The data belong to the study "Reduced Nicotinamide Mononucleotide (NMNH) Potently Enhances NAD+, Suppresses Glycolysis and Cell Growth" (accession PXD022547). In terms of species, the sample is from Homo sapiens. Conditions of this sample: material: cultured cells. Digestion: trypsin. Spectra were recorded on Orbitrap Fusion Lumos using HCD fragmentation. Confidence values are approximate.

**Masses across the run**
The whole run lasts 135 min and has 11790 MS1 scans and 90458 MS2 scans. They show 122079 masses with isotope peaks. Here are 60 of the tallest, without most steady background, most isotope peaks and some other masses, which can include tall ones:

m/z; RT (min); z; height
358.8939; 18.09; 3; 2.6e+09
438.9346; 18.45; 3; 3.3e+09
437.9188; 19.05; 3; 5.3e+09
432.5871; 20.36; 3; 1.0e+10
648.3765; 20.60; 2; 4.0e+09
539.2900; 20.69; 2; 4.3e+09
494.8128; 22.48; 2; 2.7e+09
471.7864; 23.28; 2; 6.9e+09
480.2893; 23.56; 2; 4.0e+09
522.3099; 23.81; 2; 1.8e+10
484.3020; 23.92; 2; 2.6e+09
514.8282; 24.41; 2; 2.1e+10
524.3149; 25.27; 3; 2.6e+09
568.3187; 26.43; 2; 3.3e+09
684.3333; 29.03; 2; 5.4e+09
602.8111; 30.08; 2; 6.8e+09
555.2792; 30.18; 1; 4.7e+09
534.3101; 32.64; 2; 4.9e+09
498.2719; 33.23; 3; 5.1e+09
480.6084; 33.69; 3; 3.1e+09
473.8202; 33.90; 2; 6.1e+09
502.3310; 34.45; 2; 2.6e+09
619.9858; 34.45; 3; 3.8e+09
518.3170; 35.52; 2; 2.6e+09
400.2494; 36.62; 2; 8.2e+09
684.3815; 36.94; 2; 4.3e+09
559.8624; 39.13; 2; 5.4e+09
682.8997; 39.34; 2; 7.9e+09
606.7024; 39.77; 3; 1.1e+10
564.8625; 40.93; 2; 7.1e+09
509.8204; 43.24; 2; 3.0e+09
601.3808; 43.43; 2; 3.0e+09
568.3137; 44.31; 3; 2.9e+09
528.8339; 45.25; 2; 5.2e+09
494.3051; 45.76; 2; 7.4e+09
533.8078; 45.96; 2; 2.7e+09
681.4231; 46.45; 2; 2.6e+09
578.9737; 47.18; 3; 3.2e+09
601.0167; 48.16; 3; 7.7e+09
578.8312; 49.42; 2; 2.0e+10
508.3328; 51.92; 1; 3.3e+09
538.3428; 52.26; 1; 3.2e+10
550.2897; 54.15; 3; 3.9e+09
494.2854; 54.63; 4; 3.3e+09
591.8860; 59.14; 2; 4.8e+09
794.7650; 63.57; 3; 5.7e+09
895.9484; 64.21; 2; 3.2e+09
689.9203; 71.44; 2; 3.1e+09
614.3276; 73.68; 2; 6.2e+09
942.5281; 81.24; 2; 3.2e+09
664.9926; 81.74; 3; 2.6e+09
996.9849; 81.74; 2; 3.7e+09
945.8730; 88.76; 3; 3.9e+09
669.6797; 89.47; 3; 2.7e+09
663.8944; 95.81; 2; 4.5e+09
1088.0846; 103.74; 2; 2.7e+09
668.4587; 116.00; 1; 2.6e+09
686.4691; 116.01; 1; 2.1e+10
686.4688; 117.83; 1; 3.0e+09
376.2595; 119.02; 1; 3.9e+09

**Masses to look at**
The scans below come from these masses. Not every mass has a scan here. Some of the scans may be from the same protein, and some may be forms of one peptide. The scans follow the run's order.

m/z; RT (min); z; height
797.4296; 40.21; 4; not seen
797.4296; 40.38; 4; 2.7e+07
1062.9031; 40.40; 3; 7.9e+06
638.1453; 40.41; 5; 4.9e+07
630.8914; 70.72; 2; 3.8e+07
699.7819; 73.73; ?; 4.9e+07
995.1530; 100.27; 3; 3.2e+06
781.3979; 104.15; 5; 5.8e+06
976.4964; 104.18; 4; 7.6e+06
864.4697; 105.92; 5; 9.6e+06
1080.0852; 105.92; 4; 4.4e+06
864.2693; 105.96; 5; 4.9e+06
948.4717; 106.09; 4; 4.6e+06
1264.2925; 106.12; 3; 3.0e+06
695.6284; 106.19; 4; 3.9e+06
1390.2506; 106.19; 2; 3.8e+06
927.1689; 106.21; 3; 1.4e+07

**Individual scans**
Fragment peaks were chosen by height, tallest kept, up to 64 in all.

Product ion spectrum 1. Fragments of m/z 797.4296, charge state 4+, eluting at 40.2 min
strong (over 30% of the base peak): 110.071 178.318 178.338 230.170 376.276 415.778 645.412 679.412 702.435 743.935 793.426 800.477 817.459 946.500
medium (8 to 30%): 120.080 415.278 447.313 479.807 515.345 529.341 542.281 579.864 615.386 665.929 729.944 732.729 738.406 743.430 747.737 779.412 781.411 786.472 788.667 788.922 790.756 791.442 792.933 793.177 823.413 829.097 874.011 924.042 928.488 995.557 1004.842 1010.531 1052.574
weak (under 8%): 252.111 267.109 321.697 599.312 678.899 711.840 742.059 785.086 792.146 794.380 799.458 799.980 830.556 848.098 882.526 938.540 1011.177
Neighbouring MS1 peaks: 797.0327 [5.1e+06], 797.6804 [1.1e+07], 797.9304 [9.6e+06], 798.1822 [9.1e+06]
Suggested sequence: [+229.1629]-KK[+229.1629]DQVTAQEIFQDNHEDGPTAK[+229.1629]
Reliability: 95%
Next best: none found
Fragment assignments:
110.071,immonium H
120.080,immonium F
230.170,cleaved tag
252.111,internal-NH
267.109,internal-HE
376.276,y1
415.778,b3^2
447.313,y2
479.807,b4^2
529.341,b5^2
542.281,y8^2
579.864,b6^2
599.312,y9^2
615.386,b7^2
645.412,y4
679.412,b8^2
702.435,y5
711.840,y11-H2O^2
743.935,b9^2
747.737,b15^3
790.756,b16^3
792.933,prec-H2O^4
793.177,prec-NH3^4
793.426,prec-NH3^4 isotope
794.380,y12^2
799.458,y6-H2O
800.477,b10^2
817.459,y6
829.097,b17^3
830.556,b3
848.098,b18^3
874.011,b11^2
928.488,y7-H2O
946.500,y7
995.557,b13^2
1052.574,b14^2

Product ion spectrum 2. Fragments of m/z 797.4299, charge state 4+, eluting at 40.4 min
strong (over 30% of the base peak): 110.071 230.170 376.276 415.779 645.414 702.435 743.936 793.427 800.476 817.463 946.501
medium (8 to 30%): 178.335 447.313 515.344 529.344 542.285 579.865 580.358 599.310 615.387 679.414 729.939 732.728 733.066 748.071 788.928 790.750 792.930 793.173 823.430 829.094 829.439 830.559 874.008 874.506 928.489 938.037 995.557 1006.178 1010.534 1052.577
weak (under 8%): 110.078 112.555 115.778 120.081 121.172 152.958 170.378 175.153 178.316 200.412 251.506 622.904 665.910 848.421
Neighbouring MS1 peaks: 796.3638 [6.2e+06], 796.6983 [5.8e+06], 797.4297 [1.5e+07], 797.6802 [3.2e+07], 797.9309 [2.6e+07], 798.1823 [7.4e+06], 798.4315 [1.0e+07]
The same precursor as scan 1 and at about the same time. Recurring here: scan 1's y1, y2, y4, y5, y6, y7, y8^2 and y9^2.
Suggested sequence: [+229.1629]-KK[+229.1629]DQVTAQEIFQDNHEDGPTAK[+229.1629]
Reliability: 95%
Next best: none found
Fragment assignments:
110.071,immonium H
120.081,immonium F
230.170,cleaved tag
376.276,y1
415.779,b3^2
447.313,y2
529.344,b5^2
542.285,y8^2
579.865,b6^2
599.310,y9^2
615.387,b7^2
645.414,y4
679.414,b8^2
702.435,y5
743.936,b9^2
790.750,b16^3
792.930,prec-H2O^4
793.173,prec-NH3^4
793.427,prec-NH3^4 isotope
800.476,b10^2
817.463,y6
829.094,b17^3
874.008,b11^2
874.506,b11^2 isotope
928.489,y7-H2O
938.037,b12^2
946.501,y7
995.557,b13^2
1052.577,b14^2

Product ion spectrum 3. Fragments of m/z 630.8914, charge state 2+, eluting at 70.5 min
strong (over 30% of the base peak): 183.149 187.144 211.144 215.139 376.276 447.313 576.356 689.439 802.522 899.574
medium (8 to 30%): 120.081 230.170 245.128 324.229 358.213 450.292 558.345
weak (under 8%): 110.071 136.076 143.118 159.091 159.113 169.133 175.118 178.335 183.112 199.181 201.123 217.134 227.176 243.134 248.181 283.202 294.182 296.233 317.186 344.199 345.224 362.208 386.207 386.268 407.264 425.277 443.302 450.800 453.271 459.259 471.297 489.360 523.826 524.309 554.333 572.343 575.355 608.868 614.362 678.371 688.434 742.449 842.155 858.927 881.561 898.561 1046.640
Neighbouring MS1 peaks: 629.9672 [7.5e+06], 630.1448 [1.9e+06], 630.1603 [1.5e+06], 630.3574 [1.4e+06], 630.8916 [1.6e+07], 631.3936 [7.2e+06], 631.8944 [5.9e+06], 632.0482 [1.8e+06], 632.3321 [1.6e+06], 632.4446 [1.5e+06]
Suggested sequence: TLFPLIEAK[+229.1629]
Reliability: 99%
Next best: none found
Fragment assignments:
120.081,immonium F
183.149,internal-PL-CO
187.144,a2
199.181,internal-LI-CO
211.144,internal-PL
215.139,b2
217.134,internal-FP-CO
227.176,internal-LI
230.170,cleaved tag
243.134,internal-IE
245.128,internal-FP
324.229,internal-PLI
344.199,b3-H2O
345.224,y4^2
358.213,internal-LFP
362.208,b3
376.276,y1
447.313,y2
450.292,y6^2
453.271,internal-PLIE
459.259,b4
471.297,internal-LFPL
523.826,y7^2
524.309,internal-PLIEA
554.333,b5-H2O
558.345,y3-H2O
572.343,b5
576.356,y3
689.439,y4
802.522,y5
881.561,y6-H2O
899.574,y6
1046.640,y7

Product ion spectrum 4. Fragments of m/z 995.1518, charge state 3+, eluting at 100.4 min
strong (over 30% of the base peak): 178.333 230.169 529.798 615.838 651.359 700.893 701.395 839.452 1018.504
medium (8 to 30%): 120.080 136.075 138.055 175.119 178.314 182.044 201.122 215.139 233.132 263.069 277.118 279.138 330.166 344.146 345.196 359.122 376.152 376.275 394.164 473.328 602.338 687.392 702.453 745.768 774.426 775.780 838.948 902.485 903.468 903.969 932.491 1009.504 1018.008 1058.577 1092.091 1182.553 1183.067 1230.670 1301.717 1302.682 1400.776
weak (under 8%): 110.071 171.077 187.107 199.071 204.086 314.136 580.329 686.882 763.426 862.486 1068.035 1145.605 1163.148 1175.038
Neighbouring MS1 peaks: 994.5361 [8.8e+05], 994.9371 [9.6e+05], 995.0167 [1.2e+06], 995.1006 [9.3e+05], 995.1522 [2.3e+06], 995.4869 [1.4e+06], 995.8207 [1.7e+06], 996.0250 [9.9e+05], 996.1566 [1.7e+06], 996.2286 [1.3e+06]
Suggested sequence: [+229.1629]-DK[+229.1629]PSGDTAAVFEEGGDVDDLLDM[+15.9949]I
Reliability: 99%
Next best: none found
Fragment assignments:
120.080,immonium F
215.139,y2-CH4SO
230.169,cleaved tag
263.069,internal-DM[+15.9949]
277.118,internal-FE
279.138,y2
330.166,y3-CH4SO
344.146,internal-DDL
345.196,b1
359.122,internal-EGGD
376.152,y3-H2O
394.164,y3
529.798,b6^2
615.838,b8^2
651.359,b9^2
700.893,b10^2
701.395,b10^2 isotope
702.453,b2
774.426,b11^2
838.948,b12^2
903.468,b13^2
903.969,b13^2 isotope
1018.008,b16^2
1058.577,b6
1182.553,b19^2
1230.670,b8
1301.717,b9
1400.776,b10

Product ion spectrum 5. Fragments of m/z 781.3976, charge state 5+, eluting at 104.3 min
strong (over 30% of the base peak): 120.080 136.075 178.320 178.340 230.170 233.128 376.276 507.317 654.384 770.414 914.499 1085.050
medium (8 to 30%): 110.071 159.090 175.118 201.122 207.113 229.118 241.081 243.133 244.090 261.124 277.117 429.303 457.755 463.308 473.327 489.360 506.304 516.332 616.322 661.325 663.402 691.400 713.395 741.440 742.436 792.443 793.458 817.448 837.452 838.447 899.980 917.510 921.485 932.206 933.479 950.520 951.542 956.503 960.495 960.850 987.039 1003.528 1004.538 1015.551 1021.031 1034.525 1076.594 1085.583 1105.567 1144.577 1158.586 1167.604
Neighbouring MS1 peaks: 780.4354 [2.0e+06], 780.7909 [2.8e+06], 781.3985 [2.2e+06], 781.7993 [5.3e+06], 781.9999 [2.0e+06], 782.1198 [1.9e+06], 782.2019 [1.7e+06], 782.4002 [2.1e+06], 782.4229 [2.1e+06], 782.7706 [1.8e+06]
Suggested sequence: K[+229.1629]ASFEEASNQLINHIEQFLDTNETPYFMK[+229.1629]
Reliability: 95%
Next best: [+229.1629]-KASFEEASNQLINHIEQFLDTNETPYFMK[+229.1629], probability 5%
The peaks do not settle the modification site.
Fragment assignments under the best match:
110.071,immonium H
120.080,immonium F
136.075,immonium Y
201.122,internal-LD-CO
229.118,internal-LD
230.170,cleaved tag
233.128,internal-PY-CO
243.133,internal-IE
244.090,internal-NE
261.124,internal-PY
277.117,internal-FE
376.276,y1
429.303,b2
457.755,y5^2
507.317,y2
516.332,b3
654.384,y3
661.325,b10^2
663.402,b4
792.443,b5
817.448,y4
914.499,y5
921.485,b6
956.503,b15^2
1015.551,y6
1021.031,b16^2
1085.050,b17^2
1144.577,y7
1158.586,b18^2

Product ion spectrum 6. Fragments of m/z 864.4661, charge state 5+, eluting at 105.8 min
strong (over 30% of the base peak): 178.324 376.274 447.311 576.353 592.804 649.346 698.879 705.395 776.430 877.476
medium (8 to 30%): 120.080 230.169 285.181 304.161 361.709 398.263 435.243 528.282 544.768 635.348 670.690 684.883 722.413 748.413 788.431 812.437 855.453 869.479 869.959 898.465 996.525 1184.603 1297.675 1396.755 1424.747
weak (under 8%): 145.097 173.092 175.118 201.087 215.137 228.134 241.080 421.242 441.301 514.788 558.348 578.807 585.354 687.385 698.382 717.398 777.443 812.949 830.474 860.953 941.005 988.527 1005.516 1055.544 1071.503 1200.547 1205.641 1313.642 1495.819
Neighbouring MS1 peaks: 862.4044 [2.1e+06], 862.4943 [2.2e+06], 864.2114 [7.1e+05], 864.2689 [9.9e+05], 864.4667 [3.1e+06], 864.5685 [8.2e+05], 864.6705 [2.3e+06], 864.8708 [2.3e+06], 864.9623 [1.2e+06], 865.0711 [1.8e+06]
Suggested sequence: [+229.1629]-QLNHFWEIVVQDGITLITK[+229.1629]EEASGSSVTAEEAK[+229.1629] as its M+1 isotope
Reliability: 98%
Next best: none found
Fragment assignments:
120.080,immonium F
145.097,internal-TA-CO
173.092,internal-TA
201.087,internal-EA
215.137,internal-IT
228.134,internal-LN
230.169,cleaved tag
361.709,b4^2
376.274,y1
435.243,b5^2
447.311,y2
528.282,b6^2
558.348,y3-H2O
576.353,y3
585.354,b3
592.804,b7^2
649.346,b8^2
687.385,y4-H2O
698.879,b9^2
705.395,y4
717.398,internal-TK[+229.1629]EE
722.413,b4
748.413,b10^2
776.430,y5
812.437,b11^2
860.953,b12-H2O^2
869.479,b5
869.959,b12^2
877.476,y6
898.465,b13^2
996.525,b15-H2O^2
1184.603,b7
1297.675,b8
1396.755,b9
1495.819,b10

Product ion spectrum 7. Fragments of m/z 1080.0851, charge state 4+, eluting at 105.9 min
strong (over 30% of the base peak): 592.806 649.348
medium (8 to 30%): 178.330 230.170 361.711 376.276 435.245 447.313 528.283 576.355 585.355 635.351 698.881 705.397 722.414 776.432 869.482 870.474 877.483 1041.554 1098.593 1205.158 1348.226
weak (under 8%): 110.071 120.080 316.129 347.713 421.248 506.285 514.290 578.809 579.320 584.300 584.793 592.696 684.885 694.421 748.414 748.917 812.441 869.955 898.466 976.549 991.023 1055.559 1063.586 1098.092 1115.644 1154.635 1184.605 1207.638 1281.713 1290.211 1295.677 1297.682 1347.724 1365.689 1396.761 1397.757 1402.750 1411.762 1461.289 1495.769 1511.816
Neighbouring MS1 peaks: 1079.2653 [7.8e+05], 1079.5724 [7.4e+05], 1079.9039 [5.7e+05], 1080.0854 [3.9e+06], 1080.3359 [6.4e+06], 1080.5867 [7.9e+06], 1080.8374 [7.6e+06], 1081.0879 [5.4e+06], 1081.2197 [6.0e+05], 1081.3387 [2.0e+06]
Suggested sequence: [+229.1629]-QLNHFWEIVVQDGITLITK[+229.1629]EEASGSSVTAEEAK[+229.1629]
Reliability: 98%
Next best: none found
Fragment assignments:
110.071,immonium H
120.080,immonium F
230.170,cleaved tag
316.129,internal-WE
361.711,b4^2
376.276,y1
435.245,b5^2
447.313,y2
528.283,b6^2
576.355,y3
585.355,b3
592.806,b7^2
649.348,b8^2
694.421,a4
698.881,b9^2
705.397,y4
722.414,b4
748.414,b10^2
748.917,b10^2 isotope
776.432,y5
812.441,b11^2
869.482,b5
869.955,b12^2
877.483,y6
898.466,b13^2
976.549,y7
991.023,y15^2
1041.554,y16^2
1055.559,b6
1063.586,y8
1098.092,y17^2
1098.593,y17^2 isotope
1154.635,y18^2
1184.605,b7
1205.158,y19^2
1207.638,y10
1290.211,y21^2
1297.682,b8
1347.724,y22^2
1396.761,b9
1397.757,b9 isotope
1402.750,y23-H2O^2
1411.762,y23^2
1461.289,y24^2

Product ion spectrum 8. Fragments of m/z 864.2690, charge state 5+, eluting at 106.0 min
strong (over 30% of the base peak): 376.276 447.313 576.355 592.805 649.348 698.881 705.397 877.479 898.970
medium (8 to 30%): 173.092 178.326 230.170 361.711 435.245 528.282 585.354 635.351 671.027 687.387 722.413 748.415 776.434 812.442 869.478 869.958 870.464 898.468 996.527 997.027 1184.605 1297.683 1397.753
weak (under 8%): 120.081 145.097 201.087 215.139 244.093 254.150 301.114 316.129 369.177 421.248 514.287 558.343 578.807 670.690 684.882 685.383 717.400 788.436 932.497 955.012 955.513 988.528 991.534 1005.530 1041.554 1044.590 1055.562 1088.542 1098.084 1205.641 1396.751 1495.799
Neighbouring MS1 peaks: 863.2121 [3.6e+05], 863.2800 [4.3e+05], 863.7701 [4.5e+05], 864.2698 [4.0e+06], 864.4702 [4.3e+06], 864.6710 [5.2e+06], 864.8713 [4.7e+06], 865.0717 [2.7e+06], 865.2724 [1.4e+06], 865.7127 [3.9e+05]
The same neutral mass as scan 7, in a different charge state and at about the same time. The peaks in common include that scan's y1, y2, y3, y4, y5, y6, y16^2 and y17^2.
Suggested sequence: [+229.1629]-QLNHFWEIVVQDGITLITK[+229.1629]EEASGSSVTAEEAK[+229.1629]
Reliability: 99%
Next best: none found
Fragment assignments:
120.081,immonium F
145.097,internal-TA-CO
173.092,internal-TA
201.087,internal-EA
215.139,internal-IT
230.170,cleaved tag
244.093,internal-QD
301.114,internal-QDG
316.129,internal-WE
361.711,b4^2
376.276,y1
435.245,b5^2
447.313,y2
528.282,b6^2
558.343,y3-H2O
576.355,y3
585.354,b3
592.805,b7^2
649.348,b8^2
687.387,y4-H2O
698.881,b9^2
705.397,y4
717.400,internal-TK[+229.1629]EE
722.413,b4
748.415,b10^2
776.434,y5
812.442,b11^2
869.478,b5
869.958,b12^2
870.464,b12^2 isotope
877.479,y6
898.468,b13^2
898.970,b13^2 isotope
955.012,b14^2
955.513,b14^2 isotope
996.527,b15-H2O^2
997.027,b15-NH3^2
1005.530,b15^2
1041.554,y16^2
1055.562,b6
1098.084,y17^2
1184.605,b7
1297.683,b8
1396.751,b9
1397.753,b9 isotope

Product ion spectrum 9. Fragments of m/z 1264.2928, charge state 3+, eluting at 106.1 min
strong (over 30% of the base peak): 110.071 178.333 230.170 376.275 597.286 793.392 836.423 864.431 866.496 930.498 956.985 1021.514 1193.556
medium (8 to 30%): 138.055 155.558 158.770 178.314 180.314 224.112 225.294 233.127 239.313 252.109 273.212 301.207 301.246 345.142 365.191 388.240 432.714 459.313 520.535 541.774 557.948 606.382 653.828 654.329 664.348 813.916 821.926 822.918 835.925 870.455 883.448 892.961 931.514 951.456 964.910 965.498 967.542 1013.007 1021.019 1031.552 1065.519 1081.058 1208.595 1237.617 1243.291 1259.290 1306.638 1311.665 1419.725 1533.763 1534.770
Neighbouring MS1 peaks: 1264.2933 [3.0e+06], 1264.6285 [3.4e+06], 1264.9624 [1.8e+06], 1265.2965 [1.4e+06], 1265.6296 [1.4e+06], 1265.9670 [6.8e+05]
Suggested sequence: [+229.1629]-ASFEEASNQLINHIEQFLDTNETPYFM[+15.9949]K[+229.1629]
Reliability: 99%
Next best: none found
Fragment assignments:
110.071,immonium H
230.170,cleaved tag
273.212,a1
301.207,b1
345.142,internal-TNE
365.191,internal-INH
376.275,y1
388.240,b2
459.313,y2-CH4SO
606.382,y3-CH4SO
664.348,b4
793.392,b5
835.925,b13^2
836.423,b13^2 isotope
864.431,b6
866.496,y5-CH4SO
883.448,b14-H2O^2
930.498,y5
951.456,b7
956.985,b15^2
967.542,y6-CH4SO
1021.019,b16^2
1021.514,b16^2 isotope
1031.552,y6
1065.519,b8
1193.556,b9
1208.595,b19^2
1306.638,b10
1419.725,b11
1533.763,b12
1534.770,b12 isotope

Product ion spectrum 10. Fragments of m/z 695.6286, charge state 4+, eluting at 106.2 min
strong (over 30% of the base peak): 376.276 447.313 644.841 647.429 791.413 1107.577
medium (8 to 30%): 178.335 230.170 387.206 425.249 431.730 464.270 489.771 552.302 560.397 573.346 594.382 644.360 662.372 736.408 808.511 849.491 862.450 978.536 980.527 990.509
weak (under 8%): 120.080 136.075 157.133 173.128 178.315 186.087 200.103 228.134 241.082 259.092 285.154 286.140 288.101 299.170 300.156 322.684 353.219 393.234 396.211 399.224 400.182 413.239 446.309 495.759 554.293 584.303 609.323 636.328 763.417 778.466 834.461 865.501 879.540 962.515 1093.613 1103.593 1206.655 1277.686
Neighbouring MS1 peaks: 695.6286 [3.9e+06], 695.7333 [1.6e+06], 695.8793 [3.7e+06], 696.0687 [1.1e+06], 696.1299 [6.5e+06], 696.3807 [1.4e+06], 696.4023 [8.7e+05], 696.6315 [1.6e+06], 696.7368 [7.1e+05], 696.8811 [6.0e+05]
Suggested sequence: [+229.1629]-YAPTEAQLNAVDALIDSMSLAK[+229.1629]
Reliability: 99%
Next best: none found
Fragment assignments:
136.075,immonium Y
186.087,internal-NA
200.103,internal-AQ
228.134,internal-LN
230.170,cleaved tag
285.154,internal-NAV
286.140,internal-AVD
299.170,internal-LNA
300.156,internal-DAL
376.276,y1
393.234,b1
399.224,internal-VDAL
400.182,internal-NAVD
413.239,internal-DALI
447.313,y2
464.270,b2
560.397,y3
644.360,b4-H2O
647.429,y4
662.372,b4
763.417,a5
778.466,y5
791.413,b5
834.461,a6
862.450,b6
865.501,y6
962.515,y7-H2O
980.527,y7
990.509,b7
1093.613,y8
1103.593,b8

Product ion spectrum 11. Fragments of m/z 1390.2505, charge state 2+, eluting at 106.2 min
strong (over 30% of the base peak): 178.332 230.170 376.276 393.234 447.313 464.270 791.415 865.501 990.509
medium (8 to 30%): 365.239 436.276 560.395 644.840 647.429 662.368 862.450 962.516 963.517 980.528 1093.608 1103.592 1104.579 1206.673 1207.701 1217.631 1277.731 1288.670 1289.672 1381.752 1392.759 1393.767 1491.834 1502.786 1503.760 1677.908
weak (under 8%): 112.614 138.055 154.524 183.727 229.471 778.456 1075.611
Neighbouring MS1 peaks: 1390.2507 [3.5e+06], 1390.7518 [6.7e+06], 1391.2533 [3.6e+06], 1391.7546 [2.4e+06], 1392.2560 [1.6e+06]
Same neutral mass as scan 10, at another charge and at about the same time. Recurring here: scan 10's b8, y1, y2, y3, y4, y6, y7 and y8.
Suggested sequence: [+229.1629]-YAPTEAQLNAVDALIDSMSLAK[+229.1629]
Reliability: 99%
Next best: none found
Fragment assignments:
230.170,cleaved tag
365.239,a1
376.276,y1
393.234,b1
436.276,a2
447.313,y2
464.270,b2
560.395,y3
647.429,y4
662.368,b4
791.415,b5
862.450,b6
865.501,y6
962.516,y7-H2O
963.517,y7-H2O isotope
980.528,y7
990.509,b7
1075.611,y8-H2O
1093.608,y8
1103.592,b8
1217.631,b9
1277.731,y10
1288.670,b10
1289.672,b10 isotope
1392.759,y11
1393.767,y11 isotope
1491.834,y12

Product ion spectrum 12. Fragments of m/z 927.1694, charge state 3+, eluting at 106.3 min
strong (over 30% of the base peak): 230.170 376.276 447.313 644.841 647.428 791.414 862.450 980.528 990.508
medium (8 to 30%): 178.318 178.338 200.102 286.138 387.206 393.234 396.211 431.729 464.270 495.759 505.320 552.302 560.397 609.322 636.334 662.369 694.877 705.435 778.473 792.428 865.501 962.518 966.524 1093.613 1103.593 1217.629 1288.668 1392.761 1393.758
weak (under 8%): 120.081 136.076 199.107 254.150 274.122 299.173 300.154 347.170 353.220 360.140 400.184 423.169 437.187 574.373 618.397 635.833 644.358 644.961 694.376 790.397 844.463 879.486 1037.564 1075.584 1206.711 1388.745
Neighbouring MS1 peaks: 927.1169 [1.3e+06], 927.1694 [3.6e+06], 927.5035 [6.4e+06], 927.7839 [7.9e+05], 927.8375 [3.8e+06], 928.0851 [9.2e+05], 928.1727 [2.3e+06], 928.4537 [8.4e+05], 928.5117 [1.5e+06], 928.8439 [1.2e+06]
The same neutral mass as scan 11, at another charge and at about the same time. The peaks in common include scan 11's y1, y2, y3, y4, y6, y7, y8 and y11.
Suggested sequence: [+229.1629]-YAPTEAQLNAVDALIDSMSLAK[+229.1629]
Reliability: 99%
Next best: none found
Fragment assignments:
136.076,immonium Y
199.107,internal-PT
200.102,internal-AQ
230.170,cleaved tag
286.138,internal-AVD
299.173,internal-LNA
300.154,internal-DAL
376.276,y1
393.234,b1
400.184,internal-NAVD
447.313,y2
464.270,b2
560.397,y3
644.358,b4-H2O
647.428,y4
662.369,b4
778.473,y5
791.414,b5
862.450,b6
865.501,y6
962.518,y7-H2O
980.528,y7
990.508,b7
1093.613,y8
1103.593,b8
1217.629,b9
1288.668,b10
1392.761,y11
1393.758,y11 isotope

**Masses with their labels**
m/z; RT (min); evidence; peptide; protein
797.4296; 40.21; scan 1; [+229.1629]-KK[+229.1629]DQVTAQEIFQDNHEDGPTAK[+229.1629]; XRCC5
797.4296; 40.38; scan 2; [+229.1629]-KK[+229.1629]DQVTAQEIFQDNHEDGPTAK[+229.1629]; XRCC5
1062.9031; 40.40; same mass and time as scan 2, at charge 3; [+229.1629]-KK[+229.1629]DQVTAQEIFQDNHEDGPTAK[+229.1629]; XRCC5
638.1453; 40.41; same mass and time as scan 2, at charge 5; [+229.1629]-KK[+229.1629]DQVTAQEIFQDNHEDGPTAK[+229.1629]; XRCC5
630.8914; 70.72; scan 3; TLFPLIEAK[+229.1629]; XRCC5
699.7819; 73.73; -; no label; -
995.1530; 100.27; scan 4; [+229.1629]-DK[+229.1629]PSGDTAAVFEEGGDVDDLLDM[+15.9949]I; XRCC5
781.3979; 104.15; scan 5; K[+229.1629]ASFEEASNQLINHIEQFLDTNETPYFMK[+229.1629] (site uncertain); XRCC5
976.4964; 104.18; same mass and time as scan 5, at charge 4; K[+229.1629]ASFEEASNQLINHIEQFLDTNETPYFMK[+229.1629] (site uncertain); XRCC5
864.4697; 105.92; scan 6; [+229.1629]-QLNHFWEIVVQDGITLITK[+229.1629]EEASGSSVTAEEAK[+229.1629] as its M+1 isotope; XRCC5
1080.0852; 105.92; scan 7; [+229.1629]-QLNHFWEIVVQDGITLITK[+229.1629]EEASGSSVTAEEAK[+229.1629]; XRCC5
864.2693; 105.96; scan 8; [+229.1629]-QLNHFWEIVVQDGITLITK[+229.1629]EEASGSSVTAEEAK[+229.1629]; XRCC5
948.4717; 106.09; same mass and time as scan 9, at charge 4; [+229.1629]-ASFEEASNQLINHIEQFLDTNETPYFM[+15.9949]K[+229.1629]; XRCC5
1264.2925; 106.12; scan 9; [+229.1629]-ASFEEASNQLINHIEQFLDTNETPYFM[+15.9949]K[+229.1629]; XRCC5
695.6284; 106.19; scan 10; [+229.1629]-YAPTEAQLNAVDALIDSMSLAK[+229.1629]; XRCC5
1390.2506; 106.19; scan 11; [+229.1629]-YAPTEAQLNAVDALIDSMSLAK[+229.1629]; XRCC5
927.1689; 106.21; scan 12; [+229.1629]-YAPTEAQLNAVDALIDSMSLAK[+229.1629]; XRCC5

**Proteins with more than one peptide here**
- Scans 1, 2, 3, 4, 5, 6, 7, 8, 9, 10, 11 and 12: 7 peptides of X-ray repair cross-complementing protein 5 (XRCC5, P13010). These scans cover residues 444-465, 535-565, 606-634, 670-702 and 709-732 of its 732 residues.